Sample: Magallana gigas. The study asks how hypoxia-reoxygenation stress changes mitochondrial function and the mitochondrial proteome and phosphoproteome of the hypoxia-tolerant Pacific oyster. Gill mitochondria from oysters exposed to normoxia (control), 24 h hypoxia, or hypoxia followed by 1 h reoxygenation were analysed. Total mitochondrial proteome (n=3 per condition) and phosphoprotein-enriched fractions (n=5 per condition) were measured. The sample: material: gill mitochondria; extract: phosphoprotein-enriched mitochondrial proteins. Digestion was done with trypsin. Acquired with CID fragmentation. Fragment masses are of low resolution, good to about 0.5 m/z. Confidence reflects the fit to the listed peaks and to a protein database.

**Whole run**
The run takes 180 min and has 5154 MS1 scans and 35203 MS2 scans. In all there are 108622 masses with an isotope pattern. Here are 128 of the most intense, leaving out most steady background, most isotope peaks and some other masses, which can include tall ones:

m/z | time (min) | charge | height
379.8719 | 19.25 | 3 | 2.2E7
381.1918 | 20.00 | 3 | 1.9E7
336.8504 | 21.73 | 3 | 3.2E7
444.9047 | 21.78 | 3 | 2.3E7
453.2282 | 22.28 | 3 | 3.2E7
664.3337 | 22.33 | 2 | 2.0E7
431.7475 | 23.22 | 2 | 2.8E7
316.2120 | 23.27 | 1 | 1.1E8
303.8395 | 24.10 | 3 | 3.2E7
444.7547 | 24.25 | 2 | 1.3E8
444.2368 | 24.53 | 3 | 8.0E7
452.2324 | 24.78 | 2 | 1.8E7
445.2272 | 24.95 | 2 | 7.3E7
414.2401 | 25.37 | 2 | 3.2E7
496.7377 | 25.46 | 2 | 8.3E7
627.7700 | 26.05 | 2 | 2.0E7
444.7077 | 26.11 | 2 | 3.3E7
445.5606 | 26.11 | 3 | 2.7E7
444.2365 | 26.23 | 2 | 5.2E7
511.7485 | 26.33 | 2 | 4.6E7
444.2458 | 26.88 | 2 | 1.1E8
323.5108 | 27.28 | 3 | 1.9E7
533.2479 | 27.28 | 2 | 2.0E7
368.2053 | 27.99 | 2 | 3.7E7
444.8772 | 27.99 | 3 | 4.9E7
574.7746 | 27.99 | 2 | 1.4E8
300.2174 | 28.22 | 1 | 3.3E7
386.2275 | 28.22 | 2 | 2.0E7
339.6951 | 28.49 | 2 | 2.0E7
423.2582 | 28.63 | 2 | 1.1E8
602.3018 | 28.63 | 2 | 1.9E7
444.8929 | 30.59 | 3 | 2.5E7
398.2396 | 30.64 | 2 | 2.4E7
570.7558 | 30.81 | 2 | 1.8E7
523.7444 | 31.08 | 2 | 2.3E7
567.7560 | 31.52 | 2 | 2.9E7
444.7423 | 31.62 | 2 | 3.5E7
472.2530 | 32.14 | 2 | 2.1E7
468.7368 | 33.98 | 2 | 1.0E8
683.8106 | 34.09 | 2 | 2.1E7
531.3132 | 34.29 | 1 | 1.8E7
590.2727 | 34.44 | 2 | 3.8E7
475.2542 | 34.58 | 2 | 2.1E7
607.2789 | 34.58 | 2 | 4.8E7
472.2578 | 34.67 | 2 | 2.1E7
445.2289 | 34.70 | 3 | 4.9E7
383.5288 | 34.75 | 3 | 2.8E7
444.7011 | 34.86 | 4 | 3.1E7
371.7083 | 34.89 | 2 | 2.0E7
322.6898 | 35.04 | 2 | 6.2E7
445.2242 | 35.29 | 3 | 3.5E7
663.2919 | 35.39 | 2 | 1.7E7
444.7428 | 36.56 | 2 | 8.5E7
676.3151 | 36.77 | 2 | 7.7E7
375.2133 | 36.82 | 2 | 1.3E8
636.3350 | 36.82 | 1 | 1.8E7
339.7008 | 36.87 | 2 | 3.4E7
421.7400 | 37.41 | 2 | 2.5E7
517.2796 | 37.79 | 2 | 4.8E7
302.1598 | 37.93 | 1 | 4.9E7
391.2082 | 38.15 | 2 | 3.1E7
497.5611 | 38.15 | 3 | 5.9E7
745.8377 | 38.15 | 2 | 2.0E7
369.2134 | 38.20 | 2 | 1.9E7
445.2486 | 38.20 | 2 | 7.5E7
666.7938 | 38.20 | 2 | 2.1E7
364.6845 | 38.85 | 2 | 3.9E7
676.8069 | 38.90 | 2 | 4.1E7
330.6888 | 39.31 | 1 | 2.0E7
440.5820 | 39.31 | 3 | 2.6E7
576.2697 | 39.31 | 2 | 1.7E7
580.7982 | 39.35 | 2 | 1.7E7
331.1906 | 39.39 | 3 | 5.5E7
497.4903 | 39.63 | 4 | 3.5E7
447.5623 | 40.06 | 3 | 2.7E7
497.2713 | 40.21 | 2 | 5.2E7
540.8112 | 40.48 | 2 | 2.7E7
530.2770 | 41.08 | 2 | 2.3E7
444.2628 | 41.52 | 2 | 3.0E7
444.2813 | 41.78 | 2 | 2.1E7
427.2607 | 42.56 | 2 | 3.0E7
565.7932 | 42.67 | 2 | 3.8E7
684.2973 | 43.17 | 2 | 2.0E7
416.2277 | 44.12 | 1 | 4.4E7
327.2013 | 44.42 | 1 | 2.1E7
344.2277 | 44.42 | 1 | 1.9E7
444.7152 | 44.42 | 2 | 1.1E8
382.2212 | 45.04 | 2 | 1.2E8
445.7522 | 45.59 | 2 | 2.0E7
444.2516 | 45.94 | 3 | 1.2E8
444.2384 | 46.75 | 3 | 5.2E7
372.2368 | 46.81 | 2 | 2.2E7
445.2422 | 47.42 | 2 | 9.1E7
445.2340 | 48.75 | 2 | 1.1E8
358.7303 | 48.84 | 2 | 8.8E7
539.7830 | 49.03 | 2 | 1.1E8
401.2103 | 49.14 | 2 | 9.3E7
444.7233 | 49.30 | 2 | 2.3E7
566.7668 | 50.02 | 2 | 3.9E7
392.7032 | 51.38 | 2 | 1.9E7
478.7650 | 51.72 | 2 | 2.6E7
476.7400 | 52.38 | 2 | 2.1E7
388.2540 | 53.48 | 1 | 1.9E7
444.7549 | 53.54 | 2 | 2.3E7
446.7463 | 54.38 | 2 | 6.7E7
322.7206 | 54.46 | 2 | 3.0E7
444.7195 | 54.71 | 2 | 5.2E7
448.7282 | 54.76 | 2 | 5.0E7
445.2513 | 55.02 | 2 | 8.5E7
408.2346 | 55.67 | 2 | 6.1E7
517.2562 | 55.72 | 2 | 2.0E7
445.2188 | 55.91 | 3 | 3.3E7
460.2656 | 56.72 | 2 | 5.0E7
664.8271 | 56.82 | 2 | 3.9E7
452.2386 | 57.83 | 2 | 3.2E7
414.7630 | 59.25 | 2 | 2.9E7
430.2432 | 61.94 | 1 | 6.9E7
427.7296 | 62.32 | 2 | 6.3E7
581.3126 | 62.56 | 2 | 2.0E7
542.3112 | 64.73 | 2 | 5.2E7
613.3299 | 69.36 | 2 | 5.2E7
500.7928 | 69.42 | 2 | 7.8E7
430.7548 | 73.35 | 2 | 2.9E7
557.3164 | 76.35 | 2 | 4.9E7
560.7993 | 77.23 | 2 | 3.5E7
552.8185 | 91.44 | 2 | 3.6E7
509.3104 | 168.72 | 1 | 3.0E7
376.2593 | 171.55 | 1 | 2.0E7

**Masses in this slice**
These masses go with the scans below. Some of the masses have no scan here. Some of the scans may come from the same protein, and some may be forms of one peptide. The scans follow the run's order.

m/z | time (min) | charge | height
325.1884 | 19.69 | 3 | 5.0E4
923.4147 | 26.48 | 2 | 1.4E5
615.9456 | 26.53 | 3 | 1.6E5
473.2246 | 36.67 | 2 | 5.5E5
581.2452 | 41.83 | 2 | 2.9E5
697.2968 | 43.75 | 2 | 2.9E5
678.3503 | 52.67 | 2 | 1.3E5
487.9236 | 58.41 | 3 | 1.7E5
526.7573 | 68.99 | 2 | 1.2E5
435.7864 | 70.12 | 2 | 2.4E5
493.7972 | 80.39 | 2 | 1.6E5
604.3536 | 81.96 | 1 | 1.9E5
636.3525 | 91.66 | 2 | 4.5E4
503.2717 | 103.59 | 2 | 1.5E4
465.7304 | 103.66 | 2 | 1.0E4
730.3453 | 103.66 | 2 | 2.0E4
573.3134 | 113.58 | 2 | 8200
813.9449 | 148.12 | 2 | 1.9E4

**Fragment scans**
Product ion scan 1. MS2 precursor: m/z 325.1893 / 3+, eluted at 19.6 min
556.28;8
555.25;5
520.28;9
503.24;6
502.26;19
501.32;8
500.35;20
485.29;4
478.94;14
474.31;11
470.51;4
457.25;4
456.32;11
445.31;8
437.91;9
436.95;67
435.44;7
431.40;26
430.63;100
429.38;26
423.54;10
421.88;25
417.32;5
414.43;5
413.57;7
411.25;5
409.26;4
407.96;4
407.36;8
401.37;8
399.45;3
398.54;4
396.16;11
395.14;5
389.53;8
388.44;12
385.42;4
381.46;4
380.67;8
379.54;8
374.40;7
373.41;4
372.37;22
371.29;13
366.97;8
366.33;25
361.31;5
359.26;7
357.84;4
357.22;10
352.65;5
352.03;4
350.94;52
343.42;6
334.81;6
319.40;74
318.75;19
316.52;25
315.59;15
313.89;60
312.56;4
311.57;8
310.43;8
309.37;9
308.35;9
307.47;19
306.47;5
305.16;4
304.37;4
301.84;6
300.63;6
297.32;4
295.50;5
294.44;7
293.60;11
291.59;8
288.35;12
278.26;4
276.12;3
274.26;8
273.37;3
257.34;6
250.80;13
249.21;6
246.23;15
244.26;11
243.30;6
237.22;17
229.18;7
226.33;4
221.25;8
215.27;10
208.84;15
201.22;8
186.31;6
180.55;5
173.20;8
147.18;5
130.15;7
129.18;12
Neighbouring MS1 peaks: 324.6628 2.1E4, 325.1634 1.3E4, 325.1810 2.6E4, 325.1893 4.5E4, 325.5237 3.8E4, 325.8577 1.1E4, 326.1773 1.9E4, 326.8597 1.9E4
Labelled peaks: [(147.18, "y1"), (244.26, "y2"), (372.37, "y3"), (429.38, "y4"), (215.27, "y4++"), (500.35, "y5"), (250.80, "y5++"), (307.47, "y6++"), (350.94, "y7++"), (407.36, "y8++"), (274.26, "b2"), (361.31, "b3"), (474.31, "b4"), (246.23, "a2"), (319.40, "precursor-H2O+++"), (373.41, "y3 iso1"), (501.32, "y5 iso1")]
Leading candidate: C(cam)LSLAGKPK (prob. 99%)
Source protein: Caspase-7 (CGI_10023426, K1QKH0, Magallana gigas)

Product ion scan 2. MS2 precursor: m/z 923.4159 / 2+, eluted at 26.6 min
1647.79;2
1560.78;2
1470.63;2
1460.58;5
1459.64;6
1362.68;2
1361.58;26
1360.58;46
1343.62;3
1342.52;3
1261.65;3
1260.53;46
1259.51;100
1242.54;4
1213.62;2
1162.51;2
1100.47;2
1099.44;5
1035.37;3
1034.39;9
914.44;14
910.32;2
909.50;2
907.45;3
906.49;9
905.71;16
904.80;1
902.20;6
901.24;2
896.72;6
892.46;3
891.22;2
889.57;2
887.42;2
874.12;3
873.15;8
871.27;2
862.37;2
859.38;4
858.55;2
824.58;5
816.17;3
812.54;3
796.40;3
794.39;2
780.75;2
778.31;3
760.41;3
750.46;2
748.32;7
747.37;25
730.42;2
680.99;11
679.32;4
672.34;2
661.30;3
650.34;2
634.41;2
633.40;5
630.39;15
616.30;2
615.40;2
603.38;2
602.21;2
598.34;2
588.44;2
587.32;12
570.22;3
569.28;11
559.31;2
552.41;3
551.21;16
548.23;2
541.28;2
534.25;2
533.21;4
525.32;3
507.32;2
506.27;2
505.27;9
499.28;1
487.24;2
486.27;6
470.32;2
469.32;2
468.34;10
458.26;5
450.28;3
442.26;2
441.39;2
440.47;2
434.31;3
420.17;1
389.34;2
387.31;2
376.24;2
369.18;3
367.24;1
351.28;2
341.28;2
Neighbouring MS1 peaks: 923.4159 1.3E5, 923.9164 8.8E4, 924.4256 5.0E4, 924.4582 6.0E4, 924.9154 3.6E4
Labelled peaks: [(376.24, "y3"), (505.27, "y4"), (633.40, "y5"), (747.37, "y6"), (862.37, "y7"), (1034.39, "y9"), (1259.51, "y11"), (630.39, "y11++"), (1360.58, "y12"), (680.99, "y12++"), (1459.64, "y13"), (1647.79, "y15"), (824.58, "y15++"), (873.15, "y16++"), (486.27, "b5"), (587.32, "b6"), (812.54, "b8"), (1099.44, "b11"), (1470.63, "b14"), (616.30, "y5-NH3"), (1242.54, "y11-NH3"), (1342.52, "y12-H2O"), (1343.62, "y12-NH3"), (369.18, "b4-H2O"), (468.34, "b5-H2O"), (569.28, "b6-H2O"), (794.39, "b8-H2O"), (909.50, "b9-H2O"), (458.26, "a5"), (914.44, "precursor-H2O++"), (469.32, "b5-H2O iso1"), (506.27, "y4 iso1"), (570.22, "b6-H2O iso1"), (588.44, "b6 iso1"), (634.41, "y5 iso1"), (748.32, "y6 iso1"), (910.32, "b9-H2O iso1"), (1035.37, "y9 iso1"), (1100.47, "b11 iso1"), (1260.53, "y11 iso1"), (1361.58, "y12 iso1"), (1460.58, "y13 iso1")]
Leading candidate: TPSTVTPQDGDNQENSR (prob. 99%)
Source protein: Epidermal growth factor receptor substrate 15 (A0A8W8IM11, Magallana gigas)

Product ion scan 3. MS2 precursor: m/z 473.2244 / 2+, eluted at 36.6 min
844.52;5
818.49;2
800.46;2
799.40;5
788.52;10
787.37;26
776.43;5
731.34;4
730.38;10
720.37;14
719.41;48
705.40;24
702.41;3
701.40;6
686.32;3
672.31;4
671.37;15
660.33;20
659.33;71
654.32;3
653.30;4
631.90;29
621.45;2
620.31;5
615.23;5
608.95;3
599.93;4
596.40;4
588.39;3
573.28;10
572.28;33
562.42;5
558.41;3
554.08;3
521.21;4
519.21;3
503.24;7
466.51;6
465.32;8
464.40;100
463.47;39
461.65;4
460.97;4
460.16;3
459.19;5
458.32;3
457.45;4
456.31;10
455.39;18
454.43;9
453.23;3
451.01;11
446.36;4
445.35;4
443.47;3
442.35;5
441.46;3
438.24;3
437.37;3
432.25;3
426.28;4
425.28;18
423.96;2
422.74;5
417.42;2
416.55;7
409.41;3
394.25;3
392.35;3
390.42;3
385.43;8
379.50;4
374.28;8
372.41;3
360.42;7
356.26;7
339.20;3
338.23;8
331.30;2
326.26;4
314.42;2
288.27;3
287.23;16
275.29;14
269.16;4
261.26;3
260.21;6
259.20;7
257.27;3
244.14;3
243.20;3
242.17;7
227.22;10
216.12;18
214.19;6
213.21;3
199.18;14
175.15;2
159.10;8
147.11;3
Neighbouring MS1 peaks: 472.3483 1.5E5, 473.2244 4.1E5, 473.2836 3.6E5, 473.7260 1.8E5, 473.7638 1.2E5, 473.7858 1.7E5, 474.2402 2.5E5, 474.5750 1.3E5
Labelled peaks: [(175.15, "y1"), (338.23, "y2"), (425.28, "y3"), (572.28, "y4"), (659.33, "y5"), (730.38, "y6"), (787.37, "y7"), (159.10, "b2"), (216.12, "b3"), (287.23, "b4"), (374.28, "b5"), (521.21, "b6"), (269.16, "b4-H2O"), (356.26, "b5-H2O"), (503.24, "b6-H2O"), (464.40, "precursor-H2O++"), (426.28, "y3 iso1"), (573.28, "y4 iso1"), (660.33, "y5 iso1"), (731.34, "y6 iso1"), (788.52, "y7 iso1")]
Leading candidate: TGGASFSYR (prob. 99%)
Source protein: Epidermal growth factor receptor substrate 15 (A0A8W8IM11, Magallana gigas)

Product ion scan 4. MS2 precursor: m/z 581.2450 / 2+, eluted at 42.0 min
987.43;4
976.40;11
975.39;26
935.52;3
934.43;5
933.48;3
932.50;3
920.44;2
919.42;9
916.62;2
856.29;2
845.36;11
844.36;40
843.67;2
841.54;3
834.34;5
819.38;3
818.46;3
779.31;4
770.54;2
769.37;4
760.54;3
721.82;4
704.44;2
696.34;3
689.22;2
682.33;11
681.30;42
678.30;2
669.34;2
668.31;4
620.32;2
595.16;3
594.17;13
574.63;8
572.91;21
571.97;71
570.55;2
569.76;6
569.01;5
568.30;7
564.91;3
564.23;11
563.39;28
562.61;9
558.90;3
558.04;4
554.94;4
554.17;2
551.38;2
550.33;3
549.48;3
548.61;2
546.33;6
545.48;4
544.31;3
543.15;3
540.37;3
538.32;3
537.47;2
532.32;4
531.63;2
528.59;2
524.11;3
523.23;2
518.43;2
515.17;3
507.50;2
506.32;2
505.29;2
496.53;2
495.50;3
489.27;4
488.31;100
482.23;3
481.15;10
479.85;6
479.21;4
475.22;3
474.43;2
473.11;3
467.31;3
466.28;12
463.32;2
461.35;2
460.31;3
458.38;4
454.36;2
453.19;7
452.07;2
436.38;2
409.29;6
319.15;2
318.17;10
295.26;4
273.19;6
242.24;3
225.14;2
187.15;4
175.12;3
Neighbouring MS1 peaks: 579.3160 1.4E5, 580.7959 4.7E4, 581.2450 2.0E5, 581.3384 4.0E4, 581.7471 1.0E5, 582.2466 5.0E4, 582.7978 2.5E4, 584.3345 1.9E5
Labelled peaks: [(175.12, "y1"), (466.28, "y3"), (594.17, "y4"), (681.30, "y5"), (844.36, "y6"), (975.39, "y7"), (488.31, "y7++"), (187.15, "b2"), (318.17, "b3"), (481.15, "b4"), (568.30, "b5"), (696.34, "b6"), (987.43, "b8"), (550.33, "b5-H2O"), (678.30, "b6-H2O"), (571.97, "precursor-H2O++"), (467.31, "y3 iso1"), (482.23, "b4 iso1"), (595.16, "y4 iso1"), (682.33, "y5 iso1"), (845.36, "y6 iso1"), (976.40, "y7 iso1")]
Leading candidate: SVMYSQC(cam)MR (prob. 99%)
Source protein: LIM zinc-binding domain-containing protein (A0A8W8JHW9, Magallana gigas)

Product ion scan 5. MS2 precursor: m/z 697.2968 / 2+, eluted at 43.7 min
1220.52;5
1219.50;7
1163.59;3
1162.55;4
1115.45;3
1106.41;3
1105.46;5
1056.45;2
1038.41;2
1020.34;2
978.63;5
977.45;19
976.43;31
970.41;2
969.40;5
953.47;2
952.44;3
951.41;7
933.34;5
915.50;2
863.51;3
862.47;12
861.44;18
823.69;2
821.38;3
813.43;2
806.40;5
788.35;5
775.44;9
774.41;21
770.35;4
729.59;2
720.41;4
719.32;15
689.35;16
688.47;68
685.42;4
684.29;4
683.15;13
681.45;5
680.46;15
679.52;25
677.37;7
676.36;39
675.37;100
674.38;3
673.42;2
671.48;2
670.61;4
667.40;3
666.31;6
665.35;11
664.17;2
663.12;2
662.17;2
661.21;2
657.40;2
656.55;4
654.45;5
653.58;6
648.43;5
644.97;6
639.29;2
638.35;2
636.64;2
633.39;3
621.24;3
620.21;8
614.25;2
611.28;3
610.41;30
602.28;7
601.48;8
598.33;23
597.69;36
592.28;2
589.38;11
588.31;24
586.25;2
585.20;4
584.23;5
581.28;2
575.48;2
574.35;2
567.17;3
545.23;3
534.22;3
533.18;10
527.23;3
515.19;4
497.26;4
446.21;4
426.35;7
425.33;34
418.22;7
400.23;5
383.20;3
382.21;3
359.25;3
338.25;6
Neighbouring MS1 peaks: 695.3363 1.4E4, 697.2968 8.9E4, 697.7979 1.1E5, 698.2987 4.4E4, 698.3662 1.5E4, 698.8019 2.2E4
Labelled peaks: [(338.25, "y2"), (425.33, "y3"), (588.31, "y4"), (675.37, "y5"), (774.41, "y6"), (861.44, "y7"), (976.43, "y8"), (1105.46, "y9"), (1162.55, "y10"), (610.41, "y11++"), (418.22, "b5"), (533.18, "b6"), (620.21, "b7"), (719.32, "b8"), (806.40, "b9"), (969.40, "b10"), (1056.45, "b11"), (400.23, "b5-H2O"), (515.19, "b6-H2O"), (788.35, "b9-H2O"), (951.41, "b10-H2O"), (1038.41, "b11-H2O"), (688.47, "precursor-H2O++"), (426.35, "y3 iso1"), (534.22, "b6 iso1"), (589.38, "y4 iso1"), (621.24, "b7 iso1"), (676.36, "y5 iso1"), (720.41, "b8 iso1"), (775.44, "y6 iso1"), (862.47, "y7 iso1"), (952.44, "b10-H2O iso1"), (970.41, "b10 iso1"), (977.45, "y8 iso1"), (1106.41, "y9 iso1"), (1163.59, "y10 iso1")]
Leading candidate: SSGGEDSVSYSYR (prob. 99%)
Source protein: Epidermal growth factor receptor substrate 15 (A0A8W8IM11, Magallana gigas)

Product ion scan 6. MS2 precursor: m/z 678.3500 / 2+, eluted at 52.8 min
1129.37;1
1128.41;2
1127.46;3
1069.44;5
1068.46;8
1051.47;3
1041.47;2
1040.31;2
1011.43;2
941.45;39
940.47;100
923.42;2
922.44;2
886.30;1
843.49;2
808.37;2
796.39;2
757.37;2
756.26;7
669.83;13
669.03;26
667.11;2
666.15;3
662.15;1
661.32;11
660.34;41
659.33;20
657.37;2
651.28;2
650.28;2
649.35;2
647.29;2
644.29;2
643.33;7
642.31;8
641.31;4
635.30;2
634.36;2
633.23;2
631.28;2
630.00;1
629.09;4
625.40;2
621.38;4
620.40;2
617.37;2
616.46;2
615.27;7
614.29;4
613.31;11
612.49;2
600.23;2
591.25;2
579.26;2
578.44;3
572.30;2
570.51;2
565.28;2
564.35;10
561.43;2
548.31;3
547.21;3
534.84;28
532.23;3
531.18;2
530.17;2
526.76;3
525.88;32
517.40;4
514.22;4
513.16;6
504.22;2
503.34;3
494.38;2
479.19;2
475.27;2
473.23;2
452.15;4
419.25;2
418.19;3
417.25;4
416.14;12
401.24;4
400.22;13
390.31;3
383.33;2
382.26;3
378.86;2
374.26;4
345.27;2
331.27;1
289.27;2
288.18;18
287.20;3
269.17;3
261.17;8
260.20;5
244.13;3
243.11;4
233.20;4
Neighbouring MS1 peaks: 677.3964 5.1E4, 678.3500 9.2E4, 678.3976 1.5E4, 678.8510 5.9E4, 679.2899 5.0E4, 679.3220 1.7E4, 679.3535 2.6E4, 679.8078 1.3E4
Labelled peaks: [(244.13, "y2"), (345.27, "y3"), (473.23, "y4"), (659.33, "y6"), (843.49, "y8"), (940.47, "y9"), (1068.46, "y10"), (534.84, "y10++"), (288.18, "b2"), (416.14, "b3"), (513.16, "b4"), (641.31, "y6-H2O"), (642.31, "y6-NH3"), (922.44, "y9-H2O"), (1051.47, "y10-NH3"), (525.88, "y10-H2O++"), (669.03, "precursor-H2O++"), (417.25, "b3 iso1"), (941.45, "y9 iso1"), (1069.44, "y10 iso1")]
Leading candidate: TWQPSPSVQTPK (prob. 99%)
Source protein: Epidermal growth factor receptor substrate 15 (A0A8W8IM11, Magallana gigas)

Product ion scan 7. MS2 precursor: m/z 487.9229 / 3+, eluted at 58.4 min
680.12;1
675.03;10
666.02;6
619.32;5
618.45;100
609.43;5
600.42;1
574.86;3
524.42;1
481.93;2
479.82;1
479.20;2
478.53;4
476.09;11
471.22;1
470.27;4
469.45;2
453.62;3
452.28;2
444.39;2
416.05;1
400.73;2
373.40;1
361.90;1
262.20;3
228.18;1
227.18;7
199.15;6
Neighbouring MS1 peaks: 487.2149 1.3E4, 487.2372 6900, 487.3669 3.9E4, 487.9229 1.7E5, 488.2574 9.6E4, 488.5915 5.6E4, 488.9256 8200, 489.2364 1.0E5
Labelled peaks: [(574.86, "y10++"), (618.45, "y11++"), (675.03, "y12++"), (227.18, "b2"), (609.43, "y11-H2O++"), (666.02, "y12-H2O++"), (199.15, "a2"), (481.93, "precursor-H2O+++")]
Leading candidate: ILSTSEEHIGTFK (prob. 99%)
Source protein: Epidermal growth factor receptor substrate 15 (A0A8W8IM11, Magallana gigas)

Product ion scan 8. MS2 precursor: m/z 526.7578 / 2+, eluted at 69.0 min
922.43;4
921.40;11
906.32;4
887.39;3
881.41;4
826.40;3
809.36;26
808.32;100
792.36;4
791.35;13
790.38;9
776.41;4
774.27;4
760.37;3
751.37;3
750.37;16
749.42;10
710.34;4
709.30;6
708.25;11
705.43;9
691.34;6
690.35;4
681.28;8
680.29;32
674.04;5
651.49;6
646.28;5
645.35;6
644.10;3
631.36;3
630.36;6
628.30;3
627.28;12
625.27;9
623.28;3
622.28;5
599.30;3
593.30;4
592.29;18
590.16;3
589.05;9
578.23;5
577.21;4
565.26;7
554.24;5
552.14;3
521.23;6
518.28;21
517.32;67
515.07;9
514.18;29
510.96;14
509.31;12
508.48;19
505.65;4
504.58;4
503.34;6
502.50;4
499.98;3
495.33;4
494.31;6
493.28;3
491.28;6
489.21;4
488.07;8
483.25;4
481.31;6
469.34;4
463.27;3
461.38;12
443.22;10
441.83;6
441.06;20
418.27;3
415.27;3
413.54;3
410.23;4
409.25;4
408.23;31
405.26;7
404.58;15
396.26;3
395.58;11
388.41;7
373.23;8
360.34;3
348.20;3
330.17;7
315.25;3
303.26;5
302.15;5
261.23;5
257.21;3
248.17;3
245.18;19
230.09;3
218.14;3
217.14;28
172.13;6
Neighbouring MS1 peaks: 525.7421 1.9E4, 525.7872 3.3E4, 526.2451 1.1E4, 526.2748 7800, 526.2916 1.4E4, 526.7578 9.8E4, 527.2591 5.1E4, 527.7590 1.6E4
Labelled peaks: [(418.27, "y4"), (565.26, "y5"), (680.29, "y6"), (808.32, "y7"), (404.58, "y7++"), (921.40, "y8"), (461.38, "y8++"), (245.18, "b2"), (373.23, "b3"), (750.37, "b6"), (906.32, "b8"), (790.38, "y7-H2O"), (791.35, "y7-NH3"), (217.14, "a2"), (517.32, "precursor-H2O++"), (681.28, "y6 iso1"), (751.37, "b6 iso1"), (792.36, "y7-NH3 iso1"), (809.36, "y7 iso1"), (922.43, "y8 iso1")]
Leading candidate: MLQDFDGVK (prob. 99%)
Source protein: DnaJ homolog subfamily C member 10 (A0A8W8L9F9, Magallana gigas)

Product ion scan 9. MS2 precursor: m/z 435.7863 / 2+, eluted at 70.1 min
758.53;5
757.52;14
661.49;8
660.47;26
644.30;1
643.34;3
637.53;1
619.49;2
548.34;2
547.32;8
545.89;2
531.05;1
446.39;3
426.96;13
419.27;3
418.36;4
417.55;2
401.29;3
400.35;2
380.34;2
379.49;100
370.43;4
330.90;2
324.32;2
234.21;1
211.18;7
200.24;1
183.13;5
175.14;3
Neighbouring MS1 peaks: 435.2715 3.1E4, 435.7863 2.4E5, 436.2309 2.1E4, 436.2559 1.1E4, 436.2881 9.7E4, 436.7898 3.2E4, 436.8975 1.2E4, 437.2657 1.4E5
Labelled peaks: [(234.21, "y2"), (446.39, "y4"), (547.32, "y5"), (660.47, "y6"), (330.90, "y6++"), (757.52, "y7"), (379.49, "y7++"), (211.18, "b2"), (370.43, "y7-H2O++"), (619.49, "b6-H2O"), (183.13, "a2"), (426.96, "precursor-H2O++"), (548.34, "y5 iso1"), (661.49, "y6 iso1"), (758.53, "y7 iso1")]
Leading candidate: LPLTVLSK (prob. 99%)
Source protein: Epidermal growth factor receptor substrate 15 (A0A8W8IM11, Magallana gigas)

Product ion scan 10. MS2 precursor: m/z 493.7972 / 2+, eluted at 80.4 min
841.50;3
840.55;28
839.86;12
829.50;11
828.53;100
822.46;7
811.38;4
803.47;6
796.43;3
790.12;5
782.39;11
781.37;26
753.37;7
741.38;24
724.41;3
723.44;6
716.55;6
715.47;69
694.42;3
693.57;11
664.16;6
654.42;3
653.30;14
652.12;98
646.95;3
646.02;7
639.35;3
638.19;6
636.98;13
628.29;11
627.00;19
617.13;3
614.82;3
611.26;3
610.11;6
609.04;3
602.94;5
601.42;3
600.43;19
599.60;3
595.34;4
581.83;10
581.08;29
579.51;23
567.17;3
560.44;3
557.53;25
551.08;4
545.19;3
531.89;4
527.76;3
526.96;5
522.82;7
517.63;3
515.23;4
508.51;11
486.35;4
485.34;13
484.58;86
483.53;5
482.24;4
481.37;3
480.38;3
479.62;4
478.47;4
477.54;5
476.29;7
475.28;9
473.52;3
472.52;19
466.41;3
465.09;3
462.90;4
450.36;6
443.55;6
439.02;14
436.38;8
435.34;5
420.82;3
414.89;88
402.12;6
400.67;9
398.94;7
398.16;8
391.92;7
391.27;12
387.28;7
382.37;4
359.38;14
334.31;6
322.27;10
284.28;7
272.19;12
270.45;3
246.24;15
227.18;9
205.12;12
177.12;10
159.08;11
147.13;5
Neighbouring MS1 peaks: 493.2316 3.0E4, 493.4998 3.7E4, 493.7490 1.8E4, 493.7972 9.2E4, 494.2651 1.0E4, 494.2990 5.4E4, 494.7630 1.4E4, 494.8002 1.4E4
Labelled peaks: [(147.13, "y1"), (246.24, "y2"), (359.38, "y3"), (472.52, "y4"), (600.43, "y5"), (715.47, "y6"), (828.53, "y7"), (414.89, "y7++"), (159.08, "b2"), (272.19, "b3"), (387.28, "b4"), (515.23, "b5"), (628.29, "b6"), (741.38, "b7"), (840.55, "b8"), (723.44, "b7-H2O"), (822.46, "b8-H2O"), (484.58, "precursor-H2O++"), (473.52, "y4 iso1"), (601.42, "y5 iso1"), (716.55, "y6 iso1"), (829.50, "y7 iso1"), (841.50, "b8 iso1")]
Leading candidate: SALDQIIVK (prob. 99%)
Source protein: Phospholipid scramblase (CGI_10006166, K1PNC5, Magallana gigas)

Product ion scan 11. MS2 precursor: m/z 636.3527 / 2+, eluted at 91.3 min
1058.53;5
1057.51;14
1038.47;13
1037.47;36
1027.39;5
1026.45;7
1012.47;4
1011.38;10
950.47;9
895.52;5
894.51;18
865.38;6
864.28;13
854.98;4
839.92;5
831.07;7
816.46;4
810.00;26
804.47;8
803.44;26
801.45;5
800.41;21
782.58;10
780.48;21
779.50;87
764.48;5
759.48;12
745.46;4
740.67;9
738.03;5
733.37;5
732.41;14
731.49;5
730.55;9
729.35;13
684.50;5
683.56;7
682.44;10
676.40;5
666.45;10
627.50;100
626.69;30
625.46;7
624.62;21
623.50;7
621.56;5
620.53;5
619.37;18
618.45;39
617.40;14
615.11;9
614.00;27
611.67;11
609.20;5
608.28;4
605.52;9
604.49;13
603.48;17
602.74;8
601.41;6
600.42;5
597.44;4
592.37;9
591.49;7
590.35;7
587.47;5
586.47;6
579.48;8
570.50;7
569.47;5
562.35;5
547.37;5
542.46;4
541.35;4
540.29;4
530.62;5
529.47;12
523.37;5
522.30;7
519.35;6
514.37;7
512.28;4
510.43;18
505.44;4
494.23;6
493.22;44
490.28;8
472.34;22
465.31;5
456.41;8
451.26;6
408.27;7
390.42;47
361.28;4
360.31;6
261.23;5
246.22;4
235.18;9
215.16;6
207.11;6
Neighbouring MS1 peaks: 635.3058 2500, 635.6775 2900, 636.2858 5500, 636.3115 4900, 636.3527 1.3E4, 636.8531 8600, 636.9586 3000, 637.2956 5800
Labelled peaks: [(472.34, "y4"), (682.44, "y6"), (779.50, "y7"), (390.42, "y7++"), (894.51, "y8"), (1057.51, "y9"), (529.47, "y9++"), (215.16, "b2"), (493.22, "b4"), (590.35, "b5"), (800.41, "b7"), (465.31, "a4"), (627.50, "precursor-H2O++"), (494.23, "b4 iso1"), (780.48, "y7 iso1"), (801.45, "b7 iso1"), (895.52, "y8 iso1"), (1058.53, "y9 iso1")]
Leading candidate: ITYDPPLPSLR (prob. 98%)
Source protein: Amine oxidase (maoA, Q70PK2, Magallana gigas)

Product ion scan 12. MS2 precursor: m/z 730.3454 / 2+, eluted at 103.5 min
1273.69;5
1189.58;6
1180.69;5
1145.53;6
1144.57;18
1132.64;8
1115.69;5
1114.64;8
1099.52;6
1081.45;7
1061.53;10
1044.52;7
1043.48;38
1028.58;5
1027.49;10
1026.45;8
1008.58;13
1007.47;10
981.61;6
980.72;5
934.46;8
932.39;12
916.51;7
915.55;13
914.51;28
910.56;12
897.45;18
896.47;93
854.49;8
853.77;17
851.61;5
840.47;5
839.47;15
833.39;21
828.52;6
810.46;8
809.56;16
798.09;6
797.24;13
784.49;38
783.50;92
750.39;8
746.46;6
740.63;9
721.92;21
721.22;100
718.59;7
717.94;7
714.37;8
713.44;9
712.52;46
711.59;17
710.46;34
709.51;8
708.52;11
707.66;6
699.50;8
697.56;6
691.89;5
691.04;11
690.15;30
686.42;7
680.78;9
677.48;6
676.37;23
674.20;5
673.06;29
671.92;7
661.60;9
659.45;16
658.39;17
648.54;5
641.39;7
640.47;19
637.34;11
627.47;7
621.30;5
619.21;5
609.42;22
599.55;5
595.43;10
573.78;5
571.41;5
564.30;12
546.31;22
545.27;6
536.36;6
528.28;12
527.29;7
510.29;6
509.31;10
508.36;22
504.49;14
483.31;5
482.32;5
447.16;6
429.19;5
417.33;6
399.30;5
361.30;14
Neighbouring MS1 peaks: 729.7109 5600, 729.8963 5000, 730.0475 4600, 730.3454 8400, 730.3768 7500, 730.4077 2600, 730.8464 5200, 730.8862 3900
Labelled peaks: [(361.30, "y2"), (508.36, "y3"), (609.42, "y4"), (710.46, "y5"), (839.47, "y6"), (896.47, "y7"), (1043.48, "y8"), (1144.57, "y9"), (1273.69, "y10"), (637.34, "y10++"), (417.33, "b4"), (564.30, "b5"), (621.30, "b6"), (750.39, "b7"), (1099.52, "b10"), (399.30, "b4-H2O"), (546.31, "b5-H2O"), (833.39, "b8-H2O"), (934.46, "b9-H2O"), (1081.45, "b10-H2O"), (536.36, "a5"), (721.22, "precursor-H2O++"), (509.31, "y3 iso1"), (711.59, "y5 iso1"), (840.47, "y6 iso1"), (897.45, "y7 iso1"), (1044.52, "y8 iso1"), (1145.53, "y9 iso1")]
Leading candidate: VSETFGETTFWR (prob. 99%)
Source protein: Uncharacterized protein (A0A8W8LN59, Magallana gigas)

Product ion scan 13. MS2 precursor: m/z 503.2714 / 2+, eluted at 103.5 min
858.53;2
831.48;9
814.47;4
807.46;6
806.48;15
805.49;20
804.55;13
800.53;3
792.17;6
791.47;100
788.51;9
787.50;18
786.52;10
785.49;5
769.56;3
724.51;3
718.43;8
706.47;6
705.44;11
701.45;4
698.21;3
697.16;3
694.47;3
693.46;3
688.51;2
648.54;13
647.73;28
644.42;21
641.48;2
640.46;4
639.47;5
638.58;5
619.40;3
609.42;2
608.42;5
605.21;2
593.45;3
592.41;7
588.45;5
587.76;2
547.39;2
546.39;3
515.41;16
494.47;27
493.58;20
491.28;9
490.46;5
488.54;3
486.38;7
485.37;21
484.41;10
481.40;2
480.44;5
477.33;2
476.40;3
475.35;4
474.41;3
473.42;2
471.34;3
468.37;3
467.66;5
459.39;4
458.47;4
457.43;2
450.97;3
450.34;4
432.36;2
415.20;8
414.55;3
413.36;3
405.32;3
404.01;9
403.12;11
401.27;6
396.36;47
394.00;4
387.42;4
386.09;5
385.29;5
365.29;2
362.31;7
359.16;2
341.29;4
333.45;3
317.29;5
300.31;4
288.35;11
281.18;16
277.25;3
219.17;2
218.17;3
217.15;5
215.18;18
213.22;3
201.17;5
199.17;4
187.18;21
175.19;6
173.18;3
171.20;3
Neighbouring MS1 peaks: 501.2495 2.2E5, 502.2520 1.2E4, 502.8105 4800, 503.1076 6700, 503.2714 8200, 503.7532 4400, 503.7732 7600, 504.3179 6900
Labelled peaks: [(175.19, "y1"), (288.35, "y2"), (401.27, "y3"), (515.41, "y4"), (644.42, "y5"), (791.47, "y6"), (396.36, "y6++"), (215.18, "b2"), (362.31, "b3"), (491.28, "b4"), (718.43, "b6"), (831.48, "b7"), (814.47, "b7-NH3"), (187.18, "a2"), (494.47, "precursor-H2O++")]
Leading candidate: DVFENIIR (prob. 99%)
Source protein: DnaJ homolog subfamily C member 10 (A0A8W8L9F9, Magallana gigas)

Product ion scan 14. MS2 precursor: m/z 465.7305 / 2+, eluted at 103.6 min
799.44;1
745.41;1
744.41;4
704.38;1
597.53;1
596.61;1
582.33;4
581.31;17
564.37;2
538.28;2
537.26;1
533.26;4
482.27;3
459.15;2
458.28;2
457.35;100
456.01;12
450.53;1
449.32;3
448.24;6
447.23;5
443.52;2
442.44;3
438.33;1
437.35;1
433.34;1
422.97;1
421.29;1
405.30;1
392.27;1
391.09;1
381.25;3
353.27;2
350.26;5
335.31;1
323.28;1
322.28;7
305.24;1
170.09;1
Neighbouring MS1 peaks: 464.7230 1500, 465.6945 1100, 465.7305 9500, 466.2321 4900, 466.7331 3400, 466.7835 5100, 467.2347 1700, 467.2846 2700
Labelled peaks: [(482.27, "y4"), (581.31, "y5"), (744.41, "y6"), (350.26, "b2"), (322.28, "a2"), (582.33, "y5 iso1"), (745.41, "y6 iso1")]
Leading candidate: WYVFGMK (prob. 98%)
Source protein: PH domain-containing protein (A0A8W8IJ88, Magallana gigas)

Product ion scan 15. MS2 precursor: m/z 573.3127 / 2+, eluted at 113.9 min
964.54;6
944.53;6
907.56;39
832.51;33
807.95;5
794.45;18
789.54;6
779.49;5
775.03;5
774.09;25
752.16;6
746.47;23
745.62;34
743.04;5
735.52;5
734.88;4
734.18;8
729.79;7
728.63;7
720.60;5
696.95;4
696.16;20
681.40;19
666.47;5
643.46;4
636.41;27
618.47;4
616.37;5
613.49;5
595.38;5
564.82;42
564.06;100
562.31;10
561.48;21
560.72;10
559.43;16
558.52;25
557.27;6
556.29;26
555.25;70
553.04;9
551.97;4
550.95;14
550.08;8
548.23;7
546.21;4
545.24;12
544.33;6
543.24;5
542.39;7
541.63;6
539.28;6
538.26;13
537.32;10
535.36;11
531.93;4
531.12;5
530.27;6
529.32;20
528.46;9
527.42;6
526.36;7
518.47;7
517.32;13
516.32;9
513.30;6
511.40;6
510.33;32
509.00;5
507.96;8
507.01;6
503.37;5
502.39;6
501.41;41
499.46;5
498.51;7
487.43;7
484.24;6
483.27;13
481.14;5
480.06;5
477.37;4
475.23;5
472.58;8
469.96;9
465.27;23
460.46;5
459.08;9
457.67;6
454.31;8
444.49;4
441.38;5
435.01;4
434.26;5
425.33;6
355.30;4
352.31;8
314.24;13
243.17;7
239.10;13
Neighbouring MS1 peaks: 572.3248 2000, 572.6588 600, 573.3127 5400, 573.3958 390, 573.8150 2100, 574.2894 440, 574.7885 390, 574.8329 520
Labelled peaks: [(239.10, "y2"), (352.31, "y3"), (465.27, "y4"), (636.41, "y6"), (735.52, "y7"), (832.51, "y8"), (243.17, "b2"), (314.24, "b3"), (510.33, "b5"), (681.40, "b7"), (794.45, "b8"), (907.56, "b9"), (964.54, "b10"), (564.06, "precursor-H2O++"), (511.40, "b5 iso1")]
Leading candidate: IEAPVGNIIGY (prob. 99%)
Source protein: Phospholipid scramblase (CGI_10006166, K1PNC5, Magallana gigas)

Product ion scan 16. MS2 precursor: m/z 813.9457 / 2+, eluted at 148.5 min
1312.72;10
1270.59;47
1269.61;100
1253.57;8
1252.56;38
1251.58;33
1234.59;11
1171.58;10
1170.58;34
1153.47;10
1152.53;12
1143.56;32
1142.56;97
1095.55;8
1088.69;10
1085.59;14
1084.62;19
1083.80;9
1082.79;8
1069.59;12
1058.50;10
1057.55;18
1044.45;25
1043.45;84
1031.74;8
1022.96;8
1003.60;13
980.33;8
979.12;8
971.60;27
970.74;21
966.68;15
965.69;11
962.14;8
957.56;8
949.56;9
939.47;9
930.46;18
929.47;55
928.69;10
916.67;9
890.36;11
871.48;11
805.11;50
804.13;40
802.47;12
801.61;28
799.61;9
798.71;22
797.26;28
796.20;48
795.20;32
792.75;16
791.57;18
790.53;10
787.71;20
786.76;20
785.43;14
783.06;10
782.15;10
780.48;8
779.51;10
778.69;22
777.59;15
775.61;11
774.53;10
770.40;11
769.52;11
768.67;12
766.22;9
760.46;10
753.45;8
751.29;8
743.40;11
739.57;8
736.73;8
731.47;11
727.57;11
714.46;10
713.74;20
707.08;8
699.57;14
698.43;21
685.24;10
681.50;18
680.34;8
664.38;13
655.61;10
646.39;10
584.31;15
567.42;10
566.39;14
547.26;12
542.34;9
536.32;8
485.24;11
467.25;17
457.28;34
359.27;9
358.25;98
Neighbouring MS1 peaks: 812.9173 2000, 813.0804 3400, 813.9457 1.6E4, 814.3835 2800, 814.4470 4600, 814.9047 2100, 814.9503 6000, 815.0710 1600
Labelled peaks: [(358.25, "y3"), (457.28, "y4"), (685.24, "y6"), (929.47, "y8"), (1043.45, "y9"), (1142.56, "y10"), (1312.72, "y12"), (770.40, "y14++"), (485.24, "b5"), (584.31, "b6"), (698.43, "b7"), (1057.55, "b10"), (1170.58, "b11"), (1269.61, "b12"), (467.25, "b5-H2O"), (680.34, "b7-H2O"), (1152.53, "b11-H2O"), (1251.58, "b12-H2O"), (805.11, "precursor-H2O++"), (359.27, "y3 iso1"), (930.46, "y8 iso1"), (1044.45, "y9 iso1"), (1058.50, "b10 iso1"), (1143.56, "y10 iso1"), (1153.47, "b11-H2O iso1"), (1171.58, "b11 iso1"), (1270.59, "b12 iso1")]
Leading candidate: SLNGIVNPFDLVPNK (prob. 99%)
Source protein: Epidermal growth factor receptor substrate 15 (A0A8W8IM11, Magallana gigas)

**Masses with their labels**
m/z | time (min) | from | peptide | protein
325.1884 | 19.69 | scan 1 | C(cam)LSLAGKPK | Caspase-7 (K1QKH0)
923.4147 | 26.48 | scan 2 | TPSTVTPQDGDNQENSR | Epidermal growth factor receptor substrate 15 (A0A8W8IM11)
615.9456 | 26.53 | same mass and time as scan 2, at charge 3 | TPSTVTPQDGDNQENSR | Epidermal growth factor receptor substrate 15 (A0A8W8IM11)
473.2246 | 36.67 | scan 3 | TGGASFSYR | Epidermal growth factor receptor substrate 15 (A0A8W8IM11)
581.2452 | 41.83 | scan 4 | SVMYSQC(cam)MR | LIM zinc-binding domain-containing protein (A0A8W8JHW9)
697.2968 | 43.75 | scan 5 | SSGGEDSVSYSYR | Epidermal growth factor receptor substrate 15 (A0A8W8IM11)
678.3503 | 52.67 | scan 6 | TWQPSPSVQTPK | Epidermal growth factor receptor substrate 15 (A0A8W8IM11)
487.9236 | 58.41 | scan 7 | ILSTSEEHIGTFK | Epidermal growth factor receptor substrate 15 (A0A8W8IM11)
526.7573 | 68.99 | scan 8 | MLQDFDGVK | DnaJ homolog subfamily C member 10 (A0A8W8L9F9)
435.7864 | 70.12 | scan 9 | LPLTVLSK | Epidermal growth factor receptor substrate 15 (A0A8W8IM11)
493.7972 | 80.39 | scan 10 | SALDQIIVK | Phospholipid scramblase (K1PNC5)
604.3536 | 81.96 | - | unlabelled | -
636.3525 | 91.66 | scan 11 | ITYDPPLPSLR | maoA
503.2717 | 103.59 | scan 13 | DVFENIIR | DnaJ homolog subfamily C member 10 (A0A8W8L9F9)
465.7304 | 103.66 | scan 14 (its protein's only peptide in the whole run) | WYVFGMK | PH domain-containing protein (A0A8W8IJ88) (rests on one peptide)
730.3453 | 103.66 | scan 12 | VSETFGETTFWR | Uncharacterized protein (A0A8W8LN59)
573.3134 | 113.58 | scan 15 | IEAPVGNIIGY | Phospholipid scramblase (K1PNC5)
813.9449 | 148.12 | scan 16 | SLNGIVNPFDLVPNK | Epidermal growth factor receptor substrate 15 (A0A8W8IM11)

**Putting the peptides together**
- Scans 2, 3, 5, 6, 7, 9 and 16: 7 peptides of Epidermal growth factor receptor substrate 15 (A0A8W8IM11, Magallana gigas). These scans cover residues 50-57, 189-203, 1313-1329, 1457-1468, 1542-1554, 1594-1606 and 1676-1684 of its 1737 residues.
- Scans 8 and 13: 2 peptides of DnaJ homolog subfamily C member 10 (A0A8W8L9F9, Magallana gigas). These scans cover residues 346-353 and 600-608 of its 802 residues.
- Scans 10 and 15: 2 peptides of Phospholipid scramblase (CGI_10006166, K1PNC5, Magallana gigas). These scans cover residues 214-222 and 311-321 of its 434 residues.